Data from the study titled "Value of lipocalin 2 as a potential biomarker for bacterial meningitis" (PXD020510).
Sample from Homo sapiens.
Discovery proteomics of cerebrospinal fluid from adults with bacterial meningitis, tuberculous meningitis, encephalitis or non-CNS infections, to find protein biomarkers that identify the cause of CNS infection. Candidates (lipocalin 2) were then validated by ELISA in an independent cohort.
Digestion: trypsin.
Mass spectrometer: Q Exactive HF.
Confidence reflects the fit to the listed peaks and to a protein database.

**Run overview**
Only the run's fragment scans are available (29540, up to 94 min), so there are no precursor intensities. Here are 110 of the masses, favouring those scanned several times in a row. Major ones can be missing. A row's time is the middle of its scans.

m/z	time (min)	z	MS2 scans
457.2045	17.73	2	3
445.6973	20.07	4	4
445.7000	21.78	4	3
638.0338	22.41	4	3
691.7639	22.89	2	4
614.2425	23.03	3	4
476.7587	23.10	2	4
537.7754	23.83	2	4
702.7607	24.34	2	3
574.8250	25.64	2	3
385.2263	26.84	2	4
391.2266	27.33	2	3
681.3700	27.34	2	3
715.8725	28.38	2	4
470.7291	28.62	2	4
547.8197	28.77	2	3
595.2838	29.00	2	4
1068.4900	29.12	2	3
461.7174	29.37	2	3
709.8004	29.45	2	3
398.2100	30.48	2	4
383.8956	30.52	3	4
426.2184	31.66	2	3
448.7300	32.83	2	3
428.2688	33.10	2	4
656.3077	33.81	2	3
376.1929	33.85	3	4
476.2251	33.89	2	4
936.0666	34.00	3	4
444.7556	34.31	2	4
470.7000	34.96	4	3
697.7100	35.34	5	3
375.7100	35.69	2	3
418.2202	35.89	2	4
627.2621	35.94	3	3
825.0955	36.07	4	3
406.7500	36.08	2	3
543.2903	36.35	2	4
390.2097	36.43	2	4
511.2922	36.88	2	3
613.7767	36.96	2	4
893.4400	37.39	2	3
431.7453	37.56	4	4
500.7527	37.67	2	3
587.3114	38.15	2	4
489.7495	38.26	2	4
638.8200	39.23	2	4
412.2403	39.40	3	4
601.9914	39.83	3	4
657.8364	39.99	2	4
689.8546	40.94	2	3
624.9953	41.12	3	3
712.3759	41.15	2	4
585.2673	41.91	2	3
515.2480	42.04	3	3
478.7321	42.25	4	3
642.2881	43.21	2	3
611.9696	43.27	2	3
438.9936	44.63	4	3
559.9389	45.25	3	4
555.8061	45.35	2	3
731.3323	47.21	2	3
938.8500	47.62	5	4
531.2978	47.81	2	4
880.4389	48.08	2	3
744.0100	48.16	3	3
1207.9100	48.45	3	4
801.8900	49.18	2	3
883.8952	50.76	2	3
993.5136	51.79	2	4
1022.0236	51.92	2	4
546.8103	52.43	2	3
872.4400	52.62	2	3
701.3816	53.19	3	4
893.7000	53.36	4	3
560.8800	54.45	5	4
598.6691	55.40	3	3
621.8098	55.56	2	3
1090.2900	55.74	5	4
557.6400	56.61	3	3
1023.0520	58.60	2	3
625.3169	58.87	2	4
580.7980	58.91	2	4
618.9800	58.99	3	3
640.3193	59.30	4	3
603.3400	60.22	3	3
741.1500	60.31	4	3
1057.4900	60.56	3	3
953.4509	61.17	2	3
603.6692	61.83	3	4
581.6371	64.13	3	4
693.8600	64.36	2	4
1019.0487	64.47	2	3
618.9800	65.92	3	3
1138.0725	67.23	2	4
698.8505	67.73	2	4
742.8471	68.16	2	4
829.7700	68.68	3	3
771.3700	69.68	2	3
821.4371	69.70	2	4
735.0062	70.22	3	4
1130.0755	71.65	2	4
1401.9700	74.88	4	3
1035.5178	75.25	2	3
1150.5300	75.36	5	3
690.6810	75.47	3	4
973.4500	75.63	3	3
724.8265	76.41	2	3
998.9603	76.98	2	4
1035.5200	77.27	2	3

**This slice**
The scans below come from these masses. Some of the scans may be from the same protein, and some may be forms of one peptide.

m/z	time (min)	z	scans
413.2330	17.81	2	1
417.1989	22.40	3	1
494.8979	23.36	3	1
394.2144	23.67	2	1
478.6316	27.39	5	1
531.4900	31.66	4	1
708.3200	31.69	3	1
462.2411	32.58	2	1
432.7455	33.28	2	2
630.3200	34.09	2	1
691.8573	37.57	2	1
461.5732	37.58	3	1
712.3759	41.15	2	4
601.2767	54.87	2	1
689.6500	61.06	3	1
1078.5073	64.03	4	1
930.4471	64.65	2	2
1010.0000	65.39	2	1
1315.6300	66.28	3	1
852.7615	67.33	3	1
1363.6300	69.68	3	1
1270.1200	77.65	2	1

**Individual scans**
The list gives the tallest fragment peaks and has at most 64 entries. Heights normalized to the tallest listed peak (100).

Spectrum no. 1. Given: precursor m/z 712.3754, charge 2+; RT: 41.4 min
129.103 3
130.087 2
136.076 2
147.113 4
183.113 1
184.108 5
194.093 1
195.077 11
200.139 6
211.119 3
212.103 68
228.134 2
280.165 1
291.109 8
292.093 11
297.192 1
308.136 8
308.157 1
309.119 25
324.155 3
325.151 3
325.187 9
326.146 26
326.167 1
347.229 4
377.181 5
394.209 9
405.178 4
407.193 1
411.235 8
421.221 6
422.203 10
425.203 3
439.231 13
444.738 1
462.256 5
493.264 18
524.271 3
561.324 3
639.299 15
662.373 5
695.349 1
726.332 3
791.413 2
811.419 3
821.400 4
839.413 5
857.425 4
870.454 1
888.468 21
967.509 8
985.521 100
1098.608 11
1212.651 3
Identified fragments: 147.11 = y1 +K | 347.23 = y3 +SL | 462.26 = y4 +D | 561.32 = y5 +V | 662.37 = y6 +T | 791.41 = y7 +E | 888.47 = y8 +P | 444.74 = y8^2 | 985.52 = y9 +P | 493.26 = y9^2 | 1098.61 = y10 +L | 1212.65 = y11 +N | 212.10 = b2 +NP | 326.15 = b3 +N | 439.23 = b4 +L | 129.10 = y1-18 | 130.09 = y1-17 | 870.45 = y8-18 | 967.51 = y9-18 | 194.09 = b2-18 | 195.08 = b2-17 | 308.14 = b3-18 | 309.12 = b3-17 | 421.22 = b4-18 | 422.20 = b4-17 | 184.11 = a2 | 411.24 = a4 | 200.14 = internal NL-28 | 228.13 = internal NL | 324.16 = internal PPE | 325.19 = internal PNL | 425.20 = internal PPET | 524.27 = internal PPETV | 639.30 = internal PPETVD
Peptide: NPNLPPETVDSLK (0.99)
Source protein: Apolipoprotein D (APOD, P05090)

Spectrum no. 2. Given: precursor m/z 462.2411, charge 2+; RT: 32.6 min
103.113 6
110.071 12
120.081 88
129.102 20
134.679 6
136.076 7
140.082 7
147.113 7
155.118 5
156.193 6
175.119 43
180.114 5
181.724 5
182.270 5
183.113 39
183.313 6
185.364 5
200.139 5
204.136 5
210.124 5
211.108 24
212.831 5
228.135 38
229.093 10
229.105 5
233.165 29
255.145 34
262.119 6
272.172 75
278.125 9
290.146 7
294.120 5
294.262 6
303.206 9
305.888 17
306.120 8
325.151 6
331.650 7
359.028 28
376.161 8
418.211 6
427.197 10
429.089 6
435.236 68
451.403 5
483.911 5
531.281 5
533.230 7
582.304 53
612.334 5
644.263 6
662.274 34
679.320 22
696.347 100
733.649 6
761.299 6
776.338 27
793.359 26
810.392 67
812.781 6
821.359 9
Identified fragments: 175.12 = y1 +R | 272.17 = y2 +P | 435.24 = y3 +Y | 582.30 = y4 +F | 696.35 = y5 +N | 810.39 = y6 +N | 228.14 = b2 +LN | 255.15 = y2-17 | 418.21 = y3-17 | 679.32 = y5-17 | 793.36 = y6-17 | 210.12 = b2-18 | 211.11 = b2-17 | 325.15 = b3-17 | 200.14 = a2 | 229.09 = internal NN | 262.12 = internal NF | 376.16 = internal NNF | 120.08 = immonium F | 136.08 = immonium Y
Peptide: LNNFYPR (0.99)
Source protein: Immunoglobulin kappa light chain (P0DOX7) (or a close relative)

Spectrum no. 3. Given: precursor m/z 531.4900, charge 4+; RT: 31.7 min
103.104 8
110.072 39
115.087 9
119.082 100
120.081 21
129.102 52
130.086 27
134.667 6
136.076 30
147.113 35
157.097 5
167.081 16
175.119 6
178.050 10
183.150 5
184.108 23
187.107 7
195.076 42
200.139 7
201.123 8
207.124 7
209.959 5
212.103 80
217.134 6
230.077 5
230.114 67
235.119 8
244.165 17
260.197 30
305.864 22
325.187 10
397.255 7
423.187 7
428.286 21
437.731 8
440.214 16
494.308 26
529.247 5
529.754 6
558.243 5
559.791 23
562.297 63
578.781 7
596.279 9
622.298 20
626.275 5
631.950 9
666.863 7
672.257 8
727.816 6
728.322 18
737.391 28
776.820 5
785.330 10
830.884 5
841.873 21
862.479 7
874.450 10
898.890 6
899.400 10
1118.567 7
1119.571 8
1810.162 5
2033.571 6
Identified fragments: 147.11 = y1 +K | 260.20 = y2 +L | 397.26 = y3 +H | 494.31 = y4 +P | 737.39 = y6 +DQ | 874.45 = y7 +H | 437.73 = y7^2 | 1118.57 = y9 +PF | 559.79 = y9^2 | 727.82 = y11^2 +NC[+119.0041] | 785.33 = y12^2 +D | 841.87 = y13^2 +L | 898.89 = y14^2 +N | 631.95 = y15^3 +P | 230.11 = b2 +TQ | 129.10 = y1-18 | 130.09 = y1-17 | 776.82 = y12-17^2 | 212.10 = b2-18 | 207.12 = internal PH-28 | 230.08 = internal DN | 235.12 = internal PH | 325.19 = internal PNL | 440.21 = internal PNLD | 110.07 = immonium H | 120.08 = immonium F | 1119.57 = y9+i
Peptide: TQPNLDNC[+119.0041]PFHDQPHLK (0.40); or something unlisted (0.60)
Source protein: Cystatin-C (CST3, P01034), if the peptide is right

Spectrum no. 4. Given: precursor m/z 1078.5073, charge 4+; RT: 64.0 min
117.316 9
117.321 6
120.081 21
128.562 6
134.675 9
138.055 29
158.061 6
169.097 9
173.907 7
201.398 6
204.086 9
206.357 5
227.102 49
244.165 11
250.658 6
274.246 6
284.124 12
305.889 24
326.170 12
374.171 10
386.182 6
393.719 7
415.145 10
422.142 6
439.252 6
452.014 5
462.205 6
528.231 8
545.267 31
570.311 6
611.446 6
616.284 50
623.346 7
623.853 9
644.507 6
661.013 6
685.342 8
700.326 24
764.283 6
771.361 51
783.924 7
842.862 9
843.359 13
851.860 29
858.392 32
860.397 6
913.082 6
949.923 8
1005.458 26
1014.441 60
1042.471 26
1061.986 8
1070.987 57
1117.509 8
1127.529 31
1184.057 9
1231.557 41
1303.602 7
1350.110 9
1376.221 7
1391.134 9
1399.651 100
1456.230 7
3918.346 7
Identified fragments: 545.27 = y5 | 771.36 = y7 +PE | 386.18 = y7^2 | 858.39 = y8 +S | 1005.46 = y9 +F | 1231.56 = y11 +PE | 616.28 = y11^2 | 1399.65 = y13 +PA | 700.33 = y13^2 | 570.31 = b4 | 685.34 = b5 +D | 1042.47 = b8 +NQN(deam) | 851.86 = b15^2 | 949.92 = b17^2 +PV | 1014.44 = b18^2 +E | 1070.99 = b19^2 +L | 1127.53 = b20^2 +I | 1184.06 = b21^2 +L | 528.23 = y5-17 | 842.86 = b15-18^2 | 843.36 = b15-17^2 | 1061.99 = b19-18^2 | 1391.13 = b25-18^2 | 169.10 = internal AP | 227.10 = internal PE | 326.17 = internal PVE | 374.17 = internal PEF | 439.25 = internal PVEL | 120.08 = immonium F
Peptide: YRLHDNQN(deam)GWSGDSAPVELILSDETLPAPEFSPEPESGR (0.75); or YRLHDN(deam)QNGWSGDSAPVELILSDETLPAPEFSPEPESGR (0.10); or YRLHDNQ(deam)NGWSGDSAPVELILSDETLPAPEFSPEPESGR (0.05)
The peaks do not settle the modification site.
Source protein: Alpha-1B-glycoprotein (A1BG, P04217)

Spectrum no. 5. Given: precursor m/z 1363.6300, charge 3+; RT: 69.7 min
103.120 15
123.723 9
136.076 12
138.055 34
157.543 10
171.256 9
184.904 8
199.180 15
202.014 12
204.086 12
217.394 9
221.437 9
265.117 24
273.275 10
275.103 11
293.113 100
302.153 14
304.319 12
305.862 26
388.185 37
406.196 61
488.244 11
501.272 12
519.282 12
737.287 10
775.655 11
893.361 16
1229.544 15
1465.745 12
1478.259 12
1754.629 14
Identified fragments: 488.24 = y4 | 893.36 = y7 +EEM(ox) | 293.11 = b2 +EY | 406.20 = b3 +L | 519.28 = b4 +I | 275.10 = b2-18 | 388.19 = b3-18 | 501.27 = b4-18 | 265.12 = a2 | 302.15 = internal IMG | 136.08 = immonium Y
Peptide: EYLIMGLDGATYDLEGHPQYLLDSNSWIEEM(ox)PSER as its M+1 isotope (0.55); or something unlisted (0.45)
Source protein: Complement C4-B (C4B, P0C0L5) (or a close relative), if the peptide is right

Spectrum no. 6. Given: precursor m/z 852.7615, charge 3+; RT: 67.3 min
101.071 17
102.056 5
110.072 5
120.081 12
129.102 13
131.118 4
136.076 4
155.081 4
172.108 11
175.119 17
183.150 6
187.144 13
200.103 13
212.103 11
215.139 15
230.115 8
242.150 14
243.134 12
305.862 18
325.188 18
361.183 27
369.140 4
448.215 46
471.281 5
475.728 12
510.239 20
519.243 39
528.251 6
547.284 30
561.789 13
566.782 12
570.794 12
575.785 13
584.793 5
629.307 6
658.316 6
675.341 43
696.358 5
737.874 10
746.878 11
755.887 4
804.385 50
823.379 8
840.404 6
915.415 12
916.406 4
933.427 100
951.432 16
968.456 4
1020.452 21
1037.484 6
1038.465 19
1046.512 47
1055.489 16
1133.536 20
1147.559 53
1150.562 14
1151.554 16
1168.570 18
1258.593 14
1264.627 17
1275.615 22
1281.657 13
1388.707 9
Identified fragments: 175.12 = y1 +R | 361.18 = y3 +GE | 448.22 = y4 +S | 547.28 = y5 +V | 675.34 = y6 +Q | 804.39 = y7 +E | 933.43 = y8 +E | 1046.51 = y9 +L | 1147.56 = y10 +T | 1275.62 = y11 +Q | 1388.71 = y12 +L | 200.10 = b2 +QA | 840.40 = b7 | 968.46 = b8 +Q | 1055.49 = b9 +S | 528.25 = b9^2 | 1168.57 = b10 +I | 584.79 = b10^2 | 1281.66 = b11 +L | 755.89 = b13^2 +QT | 658.32 = y6-17 | 915.42 = y8-18 | 916.41 = y8-17 | 1258.59 = y11-17 | 629.31 = y11-18^2 | 823.38 = b7-17 | 951.43 = b8-17 | 475.73 = b8-18^2 | 1037.48 = b9-18 | 1038.47 = b9-17 | 519.24 = b9-18^2 | 1150.56 = b10-18 | 1151.55 = b10-17 | 575.79 = b10-18^2 | 1264.63 = b11-17 | 696.36 = b12-18^2 | 746.88 = b13-18^2 | 101.07 = a1 | 172.11 = a2 | 187.14 = internal TL-28 | 212.10 = internal QT-18 | 215.14 = internal TL | 230.12 = internal QT | 242.15 = internal LQ | 243.13 = internal LE | 102.06 = immonium E | 110.07 = immonium H | 120.08 = immonium F
Peptide: QALNEHFQSILQTLEEQVSGER (0.99)
Source protein: Amyloid beta precursor like protein 1 (APLP1, P51693)

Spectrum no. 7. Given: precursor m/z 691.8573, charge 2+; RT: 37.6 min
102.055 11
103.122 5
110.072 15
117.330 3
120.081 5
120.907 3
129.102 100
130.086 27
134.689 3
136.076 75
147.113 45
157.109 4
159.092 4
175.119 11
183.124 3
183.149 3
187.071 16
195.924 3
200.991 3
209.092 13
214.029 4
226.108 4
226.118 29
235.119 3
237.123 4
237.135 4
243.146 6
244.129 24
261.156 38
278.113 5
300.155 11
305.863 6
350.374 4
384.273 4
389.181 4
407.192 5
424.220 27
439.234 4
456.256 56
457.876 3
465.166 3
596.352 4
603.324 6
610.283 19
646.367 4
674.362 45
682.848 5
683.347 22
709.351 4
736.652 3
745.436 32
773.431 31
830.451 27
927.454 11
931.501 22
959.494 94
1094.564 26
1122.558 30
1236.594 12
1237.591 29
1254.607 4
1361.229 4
Identified fragments: 147.11 = y1 +K | 261.16 = y2 +N | 424.22 = y3 +Y | 610.28 = y5 +GE | 709.35 = y6 +V | 927.45 = y8 +FA | 456.26 = b4 | 603.32 = b5 +F | 674.36 = b6 +A | 773.43 = b7 +V | 830.45 = b8 +G | 959.49 = b9 +E | 1122.56 = b10 +Y | 1236.59 = b11 +N | 129.10 = y1-18 | 130.09 = y1-17 | 243.15 = y2-18 | 244.13 = y2-17 | 407.19 = y3-17 | 439.23 = b4-17 | 646.37 = a6 | 745.44 = a7 | 931.50 = a9 | 1094.56 = a10 | 682.85 = precursor-18^2 | 683.35 = precursor-17^2 | 187.07 = internal GE | 278.11 = internal YN | 300.16 = internal ALD | 102.06 = immonium E | 120.08 = immonium F | 136.08 = immonium Y
Peptide: RALDFAVGEYNK (0.99)
Source protein: Cystatin-C (CST3, P01034)

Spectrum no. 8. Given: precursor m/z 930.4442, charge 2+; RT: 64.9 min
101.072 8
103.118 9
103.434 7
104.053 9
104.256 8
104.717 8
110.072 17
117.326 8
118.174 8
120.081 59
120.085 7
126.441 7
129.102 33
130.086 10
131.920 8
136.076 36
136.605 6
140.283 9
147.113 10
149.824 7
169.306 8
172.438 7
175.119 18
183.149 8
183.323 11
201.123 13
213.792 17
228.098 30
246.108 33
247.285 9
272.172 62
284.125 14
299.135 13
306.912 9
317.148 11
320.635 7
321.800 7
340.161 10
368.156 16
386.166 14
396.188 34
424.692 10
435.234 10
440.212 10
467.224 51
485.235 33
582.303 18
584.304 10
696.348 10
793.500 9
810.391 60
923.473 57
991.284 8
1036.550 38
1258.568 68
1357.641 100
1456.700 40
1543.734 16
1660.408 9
Identified fragments: 175.12 = y1 +R | 272.17 = y2 +P | 435.23 = y3 +Y | 582.30 = y4 +F | 696.35 = y5 +N | 810.39 = y6 +N | 923.47 = y7 +L | 1036.55 = y8 +L | 1258.57 = y9 +C[+119.0041] | 1357.64 = y10 +V | 1456.70 = y11 +V | 1543.73 = y12 +S | 246.11 = b3 +SGT | 317.15 = b4 +A | 228.10 = b3-18 | 299.14 = b4-18 | 386.17 = b5-18 | 485.24 = b6-18 | 584.30 = b7-18 | 120.08 = immonium F | 136.08 = immonium Y
Peptide: SGTASVVC[+119.0041]LLNNFYPR (0.40); or something unlisted (0.60)
Source protein: Immunoglobulin kappa light chain (P0DOX7) (or a close relative), if the peptide is right

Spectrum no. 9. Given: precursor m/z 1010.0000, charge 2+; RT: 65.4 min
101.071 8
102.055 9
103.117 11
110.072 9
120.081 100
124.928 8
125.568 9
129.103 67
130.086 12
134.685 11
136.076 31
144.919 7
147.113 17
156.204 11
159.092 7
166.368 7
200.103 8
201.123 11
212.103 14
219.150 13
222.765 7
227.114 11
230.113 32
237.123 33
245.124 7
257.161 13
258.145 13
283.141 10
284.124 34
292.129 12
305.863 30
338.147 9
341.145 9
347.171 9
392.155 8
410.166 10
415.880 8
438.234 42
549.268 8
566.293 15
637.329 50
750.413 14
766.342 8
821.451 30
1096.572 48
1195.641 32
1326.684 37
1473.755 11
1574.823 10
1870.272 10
Identified fragments: 147.11 = y1 +K | 438.23 = y3 +YQ | 566.29 = y4 +Q | 637.33 = y5 +A | 750.41 = y6 +L | 821.45 = y7 +A | 1096.57 = y9 +FQ | 1195.64 = y10 +V | 1326.68 = y11 +M | 1473.76 = y12 +F | 129.10 = y1-18 | 130.09 = y1-17 | 257.16 = y2-18 | 258.15 = y2-17 | 549.27 = y4-17 | 200.10 = internal QA | 212.10 = internal TQ-18 | 230.11 = internal TQ | 292.13 = internal QY | 347.17 = internal FQA | 101.07 = immonium Q | 120.08 = immonium F | 136.08 = immonium Y
Peptide: GSTQATFMVFQALAQYQK (0.99)
Source protein: Complement C3 (C3, P01024)

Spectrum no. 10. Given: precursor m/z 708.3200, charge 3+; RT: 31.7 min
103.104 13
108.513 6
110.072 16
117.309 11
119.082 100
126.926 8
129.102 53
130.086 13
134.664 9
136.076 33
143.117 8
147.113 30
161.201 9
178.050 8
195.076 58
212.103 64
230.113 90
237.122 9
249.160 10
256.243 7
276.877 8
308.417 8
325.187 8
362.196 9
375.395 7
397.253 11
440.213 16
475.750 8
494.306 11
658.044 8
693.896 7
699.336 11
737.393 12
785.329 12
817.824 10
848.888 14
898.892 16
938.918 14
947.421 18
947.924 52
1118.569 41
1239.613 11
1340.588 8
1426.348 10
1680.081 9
Identified fragments: 147.11 = y1 +K | 397.25 = y3 +HL | 494.31 = y4 +P | 737.39 = y6 +DQ | 1118.57 = y9 +PFH | 1340.59 = y10 +C[+119.0041] | 785.33 = y12^2 +DN | 898.89 = y14^2 +NL | 947.42 = y15^2 +P | 230.11 = b2 +TQ | 129.10 = y1-18 | 130.09 = y1-17 | 938.92 = y15-17^2 | 212.10 = b2-18 | 325.19 = internal PNL | 440.21 = internal PNLD | 110.07 = immonium H
Peptide: TQPNLDNC[+119.0041]PFHDQPHLK (0.40); or something unlisted (0.60)
Source protein: Cystatin-C (CST3, P01034), if the peptide is right

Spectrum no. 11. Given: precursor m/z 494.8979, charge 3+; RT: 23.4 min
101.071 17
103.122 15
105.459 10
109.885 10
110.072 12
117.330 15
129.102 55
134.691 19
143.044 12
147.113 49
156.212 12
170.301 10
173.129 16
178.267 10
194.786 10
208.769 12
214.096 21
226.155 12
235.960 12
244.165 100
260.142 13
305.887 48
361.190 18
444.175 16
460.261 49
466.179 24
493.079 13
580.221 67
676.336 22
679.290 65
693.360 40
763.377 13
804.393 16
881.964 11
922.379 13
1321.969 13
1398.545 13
Identified fragments: 147.11 = y1 +K | 244.17 = y2 +P | 466.18 = y3 +C[+119.0041] | 580.22 = y4 +N | 679.29 = y5 +V | 922.38 = y7 +DQ | 260.14 = b2 +KM | 361.19 = b3 +T | 460.26 = b4 +V | 676.34 = b6 +TD | 804.39 = b7 +Q | 129.10 = y1-18 | 226.16 = y2-18 | 101.07 = immonium Q
Peptide: KMTVTDQVNC[+119.0041]PK (0.40); or something unlisted (0.60)
Source protein: Apolipoprotein D (APOD, P05090), if the peptide is right

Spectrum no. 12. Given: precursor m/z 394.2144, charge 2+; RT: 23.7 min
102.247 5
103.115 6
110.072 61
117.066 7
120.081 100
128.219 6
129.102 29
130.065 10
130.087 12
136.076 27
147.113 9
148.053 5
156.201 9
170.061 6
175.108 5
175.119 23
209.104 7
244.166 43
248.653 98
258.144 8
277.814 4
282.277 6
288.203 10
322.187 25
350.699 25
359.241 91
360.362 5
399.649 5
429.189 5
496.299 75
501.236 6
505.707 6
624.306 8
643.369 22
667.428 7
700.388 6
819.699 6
Identified fragments: 175.12 = y1 +R | 288.20 = y2 +L | 359.24 = y3 +A | 496.30 = y4 +H | 248.65 = y4^2 | 643.37 = y5 +F | 322.19 = y5^2 | 700.39 = y6 +G | 350.70 = y6^2 | 429.19 = b4 | 117.07 = a2 | 209.10 = internal HA | 110.07 = immonium H | 120.08 = immonium F
Peptide: SGFHALR (0.99)
Source protein: Complement C4-B (C4B, P0C0L5) (or a close relative)

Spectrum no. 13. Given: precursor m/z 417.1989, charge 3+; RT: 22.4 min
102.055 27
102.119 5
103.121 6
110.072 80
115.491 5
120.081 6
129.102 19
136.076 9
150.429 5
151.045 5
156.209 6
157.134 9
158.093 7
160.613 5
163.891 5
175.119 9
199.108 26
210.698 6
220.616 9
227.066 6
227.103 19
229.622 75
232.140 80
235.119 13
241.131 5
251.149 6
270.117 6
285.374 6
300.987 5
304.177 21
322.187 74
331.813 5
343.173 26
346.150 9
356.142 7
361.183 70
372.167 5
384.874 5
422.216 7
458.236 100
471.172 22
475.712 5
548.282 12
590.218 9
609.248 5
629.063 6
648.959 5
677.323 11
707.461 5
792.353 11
Identified fragments: 175.12 = y1 +R | 232.14 = y2 +G | 361.18 = y3 +E | 458.24 = y4 +P | 229.62 = y4^2 | 322.19 = b3 +ALH | 548.28 = b5 +PE | 677.32 = b6 +E | 792.35 = b7 +D | 158.09 = y1-17 | 343.17 = y3-18 | 220.62 = y4-18^2 | 304.18 = b3-18 | 157.13 = a2 | 199.11 = internal PE-28 | 227.10 = internal PE | 235.12 = internal HP | 251.15 = internal LH | 471.17 = internal PEED | 102.06 = immonium E | 110.07 = immonium H
Peptide: ALHPEEDPEGR (0.99)
Source protein: Brevican core protein (BCAN, Q96GW7)

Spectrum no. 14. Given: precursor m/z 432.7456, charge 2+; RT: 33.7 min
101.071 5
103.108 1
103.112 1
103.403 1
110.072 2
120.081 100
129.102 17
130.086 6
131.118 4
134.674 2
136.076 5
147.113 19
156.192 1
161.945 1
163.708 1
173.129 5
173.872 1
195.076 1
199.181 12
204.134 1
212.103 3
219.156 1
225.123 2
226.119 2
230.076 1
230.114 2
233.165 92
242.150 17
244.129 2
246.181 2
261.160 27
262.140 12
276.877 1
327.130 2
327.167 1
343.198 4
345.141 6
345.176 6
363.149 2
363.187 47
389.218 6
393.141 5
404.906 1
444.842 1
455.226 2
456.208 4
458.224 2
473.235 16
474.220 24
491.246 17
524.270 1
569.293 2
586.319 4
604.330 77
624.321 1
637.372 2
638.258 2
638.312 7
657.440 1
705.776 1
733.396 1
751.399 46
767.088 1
Identified fragments: 147.11 = y1 +K | 262.14 = y2 +D | 363.19 = y3 +T | 491.25 = y4 +Q | 604.33 = y5 +I | 751.40 = y6 +F | 261.16 = b2 +LF | 129.10 = y1-18 | 130.09 = y1-17 | 244.13 = y2-18 | 345.18 = y3-18 | 473.24 = y4-18 | 474.22 = y4-17 | 586.32 = b5-17 | 233.17 = a2 | 212.10 = internal QT-18 | 230.11 = internal QT | 242.15 = internal IQ | 327.13 = internal QTD-18 | 343.20 = internal IQT | 345.14 = internal QTD | 389.22 = internal FIQ | 458.22 = internal IQTD | 101.07 = immonium Q | 120.08 = immonium F
Peptide: LFIQTDK (0.99)
Source protein: Complement C3 (C3, P01024)

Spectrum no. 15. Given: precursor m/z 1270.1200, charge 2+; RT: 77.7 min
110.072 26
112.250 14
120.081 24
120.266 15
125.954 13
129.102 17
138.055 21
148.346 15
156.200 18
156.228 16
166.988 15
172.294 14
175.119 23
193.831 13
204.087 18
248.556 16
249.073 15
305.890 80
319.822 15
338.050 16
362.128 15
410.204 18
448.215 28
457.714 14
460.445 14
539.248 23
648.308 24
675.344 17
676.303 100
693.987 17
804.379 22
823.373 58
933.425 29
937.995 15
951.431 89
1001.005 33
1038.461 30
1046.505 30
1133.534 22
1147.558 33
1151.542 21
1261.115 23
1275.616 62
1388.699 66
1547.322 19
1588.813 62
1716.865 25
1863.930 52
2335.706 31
Compared with scan 6, this peptide measures about 17.04 Da lighter. Shared peaks include scan 6's y4, y6, y7, y8, y9, y10, y11 and y12. Moved by the same mass: scan 6's b7 to 823.37, b8 to 951.43, b9 to 1038.46, b10 to 1151.54.
Identified fragments: 175.12 = y1 +R | 448.22 = y4 +SGE | 675.34 = y6 +QV | 804.38 = y7 +E | 933.43 = y8 +E | 1046.51 = y9 +L | 1147.56 = y10 +T | 1275.62 = y11 +Q | 1388.70 = y12 +L | 1588.81 = y14 +SI | 1716.87 = y15 +Q | 1863.93 = y16 +F | 1001.01 = y17^2 +H | 410.20 = b4 | 539.25 = b5 +E | 676.30 = b6 +H | 823.37 = b7 +F | 951.43 = b8 +Q | 1038.46 = b9 +S | 1151.54 = b10 +I | 1133.53 = b10-18 | 648.31 = a6 | 1261.12 = precursor-18^2 | 110.07 = immonium H | 120.08 = immonium F
Peptide: (pyro)-QALNEHFQSILQTLEEQVSGER (0.99)
Source protein: Amyloid beta precursor like protein 1 (APLP1, P51693)

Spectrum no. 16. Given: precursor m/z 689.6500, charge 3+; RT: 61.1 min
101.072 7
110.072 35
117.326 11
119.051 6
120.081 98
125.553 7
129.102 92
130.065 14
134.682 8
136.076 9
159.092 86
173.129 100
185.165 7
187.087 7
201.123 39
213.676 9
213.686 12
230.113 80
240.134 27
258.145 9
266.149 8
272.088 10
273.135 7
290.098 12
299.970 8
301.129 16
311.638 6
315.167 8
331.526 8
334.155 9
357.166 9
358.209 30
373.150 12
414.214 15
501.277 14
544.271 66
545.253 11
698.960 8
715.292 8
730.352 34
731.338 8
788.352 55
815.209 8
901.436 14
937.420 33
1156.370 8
Identified fragments: 230.11 = y2 +PN | 358.21 = y3 +K | 544.27 = y5 +GE | 730.35 = y6 +W | 301.13 = b2 +HY | 414.21 = b3 +L | 545.25 = b4 +M | 273.14 = b4^2 | 731.34 = b5 +W | 788.35 = b6 +G | 901.44 = b7 +L | 357.17 = b5-18^2 | 173.13 = internal LS-28 | 201.12 = internal LS | 240.13 = internal EK-18 | 258.15 = internal EK | 272.09 = internal SSD-18 | 290.10 = internal SSD | 315.17 = internal GEK | 334.16 = internal FW | 373.15 = internal WGE | 110.07 = immonium H | 120.08 = immonium F | 136.08 = immonium Y | 159.09 = immonium W
Peptide: HYLMWGLSSDFWGEKPN (0.99)
Source protein: Complement C3 (C3, P01024)

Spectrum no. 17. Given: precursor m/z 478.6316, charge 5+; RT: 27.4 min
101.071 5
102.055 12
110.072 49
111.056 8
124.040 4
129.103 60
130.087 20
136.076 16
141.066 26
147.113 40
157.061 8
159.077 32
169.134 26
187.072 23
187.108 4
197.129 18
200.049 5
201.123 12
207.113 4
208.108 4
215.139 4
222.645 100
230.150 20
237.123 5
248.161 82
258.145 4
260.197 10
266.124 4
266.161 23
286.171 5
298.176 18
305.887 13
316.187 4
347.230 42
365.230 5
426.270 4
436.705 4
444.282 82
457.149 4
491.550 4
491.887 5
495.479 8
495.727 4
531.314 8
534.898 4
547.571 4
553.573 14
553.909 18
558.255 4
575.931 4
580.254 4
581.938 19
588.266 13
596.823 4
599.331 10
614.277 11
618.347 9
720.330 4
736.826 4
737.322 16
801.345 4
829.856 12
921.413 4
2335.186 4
Identified fragments: 147.11 = y1 +K | 248.16 = y2 +T | 347.23 = y3 +V | 444.28 = y4 +P | 222.65 = y4^2 | 531.31 = y5 +S | 618.35 = y6 +S | 266.16 = b2 +HK | 365.23 = b3 +V | 599.33 = b5 +YA | 737.32 = b10^2 | 801.35 = b11^2 +Q | 829.86 = b12^2 +G | 553.57 = b12^3 | 129.10 = y1-18 | 130.09 = y1-17 | 230.15 = y2-18 | 426.27 = y4-18 | 169.13 = internal PV-28 | 197.13 = internal PV | 201.12 = internal VT | 258.15 = internal GLS | 266.12 = internal HQ | 298.18 = internal PVT | 101.07 = immonium Q | 102.06 = immonium E | 110.07 = immonium H | 136.08 = immonium Y | 553.91 = b12^3+i
Peptide: HKVYAC[+305.0682]EVTHQGLSSPVTK (0.35); or something unlisted (0.65)
Source protein: Immunoglobulin kappa light chain (P0DOX7) (or a close relative), if the peptide is right

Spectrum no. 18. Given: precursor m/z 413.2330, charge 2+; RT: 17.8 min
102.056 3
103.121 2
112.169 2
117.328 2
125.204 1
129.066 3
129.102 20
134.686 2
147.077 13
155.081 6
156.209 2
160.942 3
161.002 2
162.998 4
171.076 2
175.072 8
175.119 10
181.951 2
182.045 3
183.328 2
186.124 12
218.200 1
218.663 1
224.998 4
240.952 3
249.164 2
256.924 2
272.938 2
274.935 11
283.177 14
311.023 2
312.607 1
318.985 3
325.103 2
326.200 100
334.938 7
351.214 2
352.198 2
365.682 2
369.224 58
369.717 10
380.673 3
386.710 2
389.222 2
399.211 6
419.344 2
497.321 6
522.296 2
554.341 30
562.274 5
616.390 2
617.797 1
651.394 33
Identified fragments: 175.12 = y1 +R | 369.22 = y3 +PP | 497.32 = y4 +K | 249.16 = y4^2 | 554.34 = y5 +G | 651.39 = y6 +P | 326.20 = y6^2 | 369.72 = y7^2 +S | 175.07 = b2 +SS | 351.21 = y3-18 | 352.20 = y3-17 | 147.08 = a2 | 155.08 = internal PG | 186.12 = internal GK | 283.18 = internal PGK
Peptide: SSPGKPPR (0.99)
Source protein: Cystatin-C (CST3, P01034)

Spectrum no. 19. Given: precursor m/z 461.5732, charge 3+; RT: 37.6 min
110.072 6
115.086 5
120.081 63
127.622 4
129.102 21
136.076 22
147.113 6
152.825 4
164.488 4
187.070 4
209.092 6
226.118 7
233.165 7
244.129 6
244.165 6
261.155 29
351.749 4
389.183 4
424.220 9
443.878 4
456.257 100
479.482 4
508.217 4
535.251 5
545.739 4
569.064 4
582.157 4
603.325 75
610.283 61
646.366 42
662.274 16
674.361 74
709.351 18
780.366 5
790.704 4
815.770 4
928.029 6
The same neutral mass as scan 7, at another charge and at about the same time. Recurring here: scan 7's b4, b5, b6, y1, y2, y3, y5 and y6.
Identified fragments: 147.11 = y1 +K | 261.16 = y2 +N | 424.22 = y3 +Y | 610.28 = y5 +GE | 709.35 = y6 +V | 456.26 = b4 | 603.33 = b5 +F | 674.36 = b6 +A | 129.10 = y1-18 | 244.13 = y2-17 | 535.25 = y4-18 | 646.37 = a6 | 187.07 = internal GE | 120.08 = immonium F | 136.08 = immonium Y
Peptide: RALDFAVGEYNK (0.99)
Source protein: Cystatin-C (CST3, P01034)

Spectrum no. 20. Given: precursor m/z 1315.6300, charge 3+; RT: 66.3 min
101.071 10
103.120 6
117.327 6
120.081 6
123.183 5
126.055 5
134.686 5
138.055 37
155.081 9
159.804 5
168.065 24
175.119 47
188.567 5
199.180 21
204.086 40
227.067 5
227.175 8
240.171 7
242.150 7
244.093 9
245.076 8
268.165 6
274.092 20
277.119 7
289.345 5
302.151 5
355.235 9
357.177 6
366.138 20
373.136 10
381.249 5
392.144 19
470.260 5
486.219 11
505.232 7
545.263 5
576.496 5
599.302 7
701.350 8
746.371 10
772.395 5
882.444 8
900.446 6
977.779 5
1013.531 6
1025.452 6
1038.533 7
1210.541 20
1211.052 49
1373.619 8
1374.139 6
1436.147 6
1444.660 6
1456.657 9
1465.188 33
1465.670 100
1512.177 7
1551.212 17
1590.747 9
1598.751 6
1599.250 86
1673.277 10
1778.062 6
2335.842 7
Identified fragments: 175.12 = y1 +R | 882.44 = y7 | 1038.53 = y9 +GV | 1374.14 = y25^2 | 1673.28 = y31^2 | 227.18 = b2 +LL | 355.24 = b3 +Q | 470.26 = b4 +D | 599.30 = b5 +E | 746.37 = b6 +F | 900.45 = b8 +PG | 1013.53 = b9 +I | 1590.75 = y30-18^2 | 1444.66 = b27-18^2 | 199.18 = a2 | 242.15 = internal AAV | 268.17 = internal PGI | 302.15 = internal FPG | 357.18 = internal LQD | 373.14 = internal QDE | 392.14 = internal DEF | 486.22 = internal LQDE | 101.07 = immonium Q | 120.08 = immonium F
Peptide: LLQDEFPGIPSPLDAAVECHRGECQAEGVLFFQGDR as its M+1 isotope (0.90)
Source protein: Hemopexin (HPX, P02790)

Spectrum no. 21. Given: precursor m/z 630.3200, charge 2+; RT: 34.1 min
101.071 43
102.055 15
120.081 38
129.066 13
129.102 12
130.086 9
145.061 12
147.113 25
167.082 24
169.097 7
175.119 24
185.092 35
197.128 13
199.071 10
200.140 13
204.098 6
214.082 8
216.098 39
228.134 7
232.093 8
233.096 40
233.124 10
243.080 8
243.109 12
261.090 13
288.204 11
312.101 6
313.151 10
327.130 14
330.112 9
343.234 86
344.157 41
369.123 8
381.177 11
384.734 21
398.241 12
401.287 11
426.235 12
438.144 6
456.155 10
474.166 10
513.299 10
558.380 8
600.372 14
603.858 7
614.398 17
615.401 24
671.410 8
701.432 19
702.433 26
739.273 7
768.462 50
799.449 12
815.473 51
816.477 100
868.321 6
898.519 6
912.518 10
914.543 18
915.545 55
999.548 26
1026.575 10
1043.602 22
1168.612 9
Identified fragments: 147.11 = y1 +K | 343.23 = y3 +PV | 600.37 = y6 +SGI | 671.41 = y7 +A | 768.46 = y8 +P | 384.73 = y8^2 | 912.52 = y10 +GS | 999.55 = y11 +S | 261.09 = b2 +EM | 129.10 = y1-18 | 130.09 = y1-17 | 243.08 = b2-18 | 330.11 = b3-18 | 474.17 = b5-18 | 102.06 = a1 | 233.10 = a2 | 214.08 = internal SGS-18 | 216.10 = internal ASG | 232.09 = internal SGS | 313.15 = internal GSPA | 426.24 = internal PASGI
Peptide: EMSGSPASGIPVK (0.99)
Source protein: Complement C4-B (C4B, P0C0L5) (or a close relative)

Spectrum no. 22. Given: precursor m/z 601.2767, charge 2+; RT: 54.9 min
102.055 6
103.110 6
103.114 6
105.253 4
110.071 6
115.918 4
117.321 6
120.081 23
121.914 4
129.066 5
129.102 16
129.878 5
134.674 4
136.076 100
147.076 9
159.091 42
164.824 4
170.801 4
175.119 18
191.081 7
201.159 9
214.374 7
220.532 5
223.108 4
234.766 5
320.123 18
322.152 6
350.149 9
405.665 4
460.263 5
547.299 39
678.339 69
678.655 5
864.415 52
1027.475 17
Identified fragments: 175.12 = y1 +R | 460.26 = y3 +WV | 547.30 = y4 +S | 678.34 = y5 +M | 864.42 = y6 +W | 1027.48 = y7 +Y | 320.12 = b3-18 | 147.08 = a2 | 322.15 = internal YW-28 | 350.15 = internal YW | 136.08 = immonium Y | 159.09 = immonium W
Peptide: SSYWMSWVR (0.99)
Source protein: Immunoglobulin heavy variable 3-7 (IGHV3-7, P01780)

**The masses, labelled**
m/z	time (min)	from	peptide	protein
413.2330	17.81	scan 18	SSPGKPPR	CST3
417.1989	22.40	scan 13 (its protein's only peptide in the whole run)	ALHPEEDPEGR	BCAN (rests on one peptide)
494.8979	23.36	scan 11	KMTVTDQVNC[+119.0041]PK (only a guess)	APOD, if the peptide is right
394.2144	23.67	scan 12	SGFHALR	C4B (or a close relative)
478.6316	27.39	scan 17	HKVYAC[+305.0682]EVTHQGLSSPVTK (only a guess)	Immunoglobulin kappa light chain (P0DOX7) (or a close relative), if the peptide is right
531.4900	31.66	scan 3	TQPNLDNC[+119.0041]PFHDQPHLK (only a guess)	CST3, if the peptide is right
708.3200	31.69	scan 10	TQPNLDNC[+119.0041]PFHDQPHLK (only a guess)	CST3, if the peptide is right
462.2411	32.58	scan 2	LNNFYPR	Immunoglobulin kappa light chain (P0DOX7) (or a close relative)
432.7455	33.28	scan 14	LFIQTDK	C3
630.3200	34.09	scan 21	EMSGSPASGIPVK	C4B (or a close relative)
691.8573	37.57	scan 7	RALDFAVGEYNK	CST3
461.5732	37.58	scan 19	RALDFAVGEYNK	CST3
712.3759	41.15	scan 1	NPNLPPETVDSLK	APOD
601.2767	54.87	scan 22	SSYWMSWVR	IGHV3-7
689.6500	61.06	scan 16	HYLMWGLSSDFWGEKPN	C3
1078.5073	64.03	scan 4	YRLHDNQN(deam)GWSGDSAPVELILSDETLPAPEFSPEPESGR (site uncertain)	A1BG
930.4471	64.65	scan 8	SGTASVVC[+119.0041]LLNNFYPR (only a guess)	Immunoglobulin kappa light chain (P0DOX7) (or a close relative), if the peptide is right
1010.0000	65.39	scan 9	GSTQATFMVFQALAQYQK	C3
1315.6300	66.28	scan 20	LLQDEFPGIPSPLDAAVECHRGECQAEGVLFFQGDR as its M+1 isotope	HPX
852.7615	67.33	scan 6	QALNEHFQSILQTLEEQVSGER	APLP1
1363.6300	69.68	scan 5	EYLIMGLDGATYDLEGHPQYLLDSNSWIEEM(ox)PSER as its M+1 isotope (uncertain)	C4B (or a close relative), if the peptide is right
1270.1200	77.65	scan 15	(pyro)-QALNEHFQSILQTLEEQVSGER	APLP1

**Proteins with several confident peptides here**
- Scans 7, 18 and 19: 2 peptides of Cystatin-C (CST3, P01034). These scans cover residues 27-34 and 51-62 of its 146 residues. Scans 3 and 10 may belong here too.
- Scans 9, 14 and 16: 3 peptides of Complement C3 (C3, P01024). These scans cover residues 130-136, 1267-1284 and 1601-1617 of its 1663 residues.
- Scans 12 and 21: 2 peptides of Complement C4-B (C4B, P0C0L5). These scans cover residues 392-404 and 1492-1498 of its 1744 residues. Each could also come from a close relative. Scan 5 may belong here too.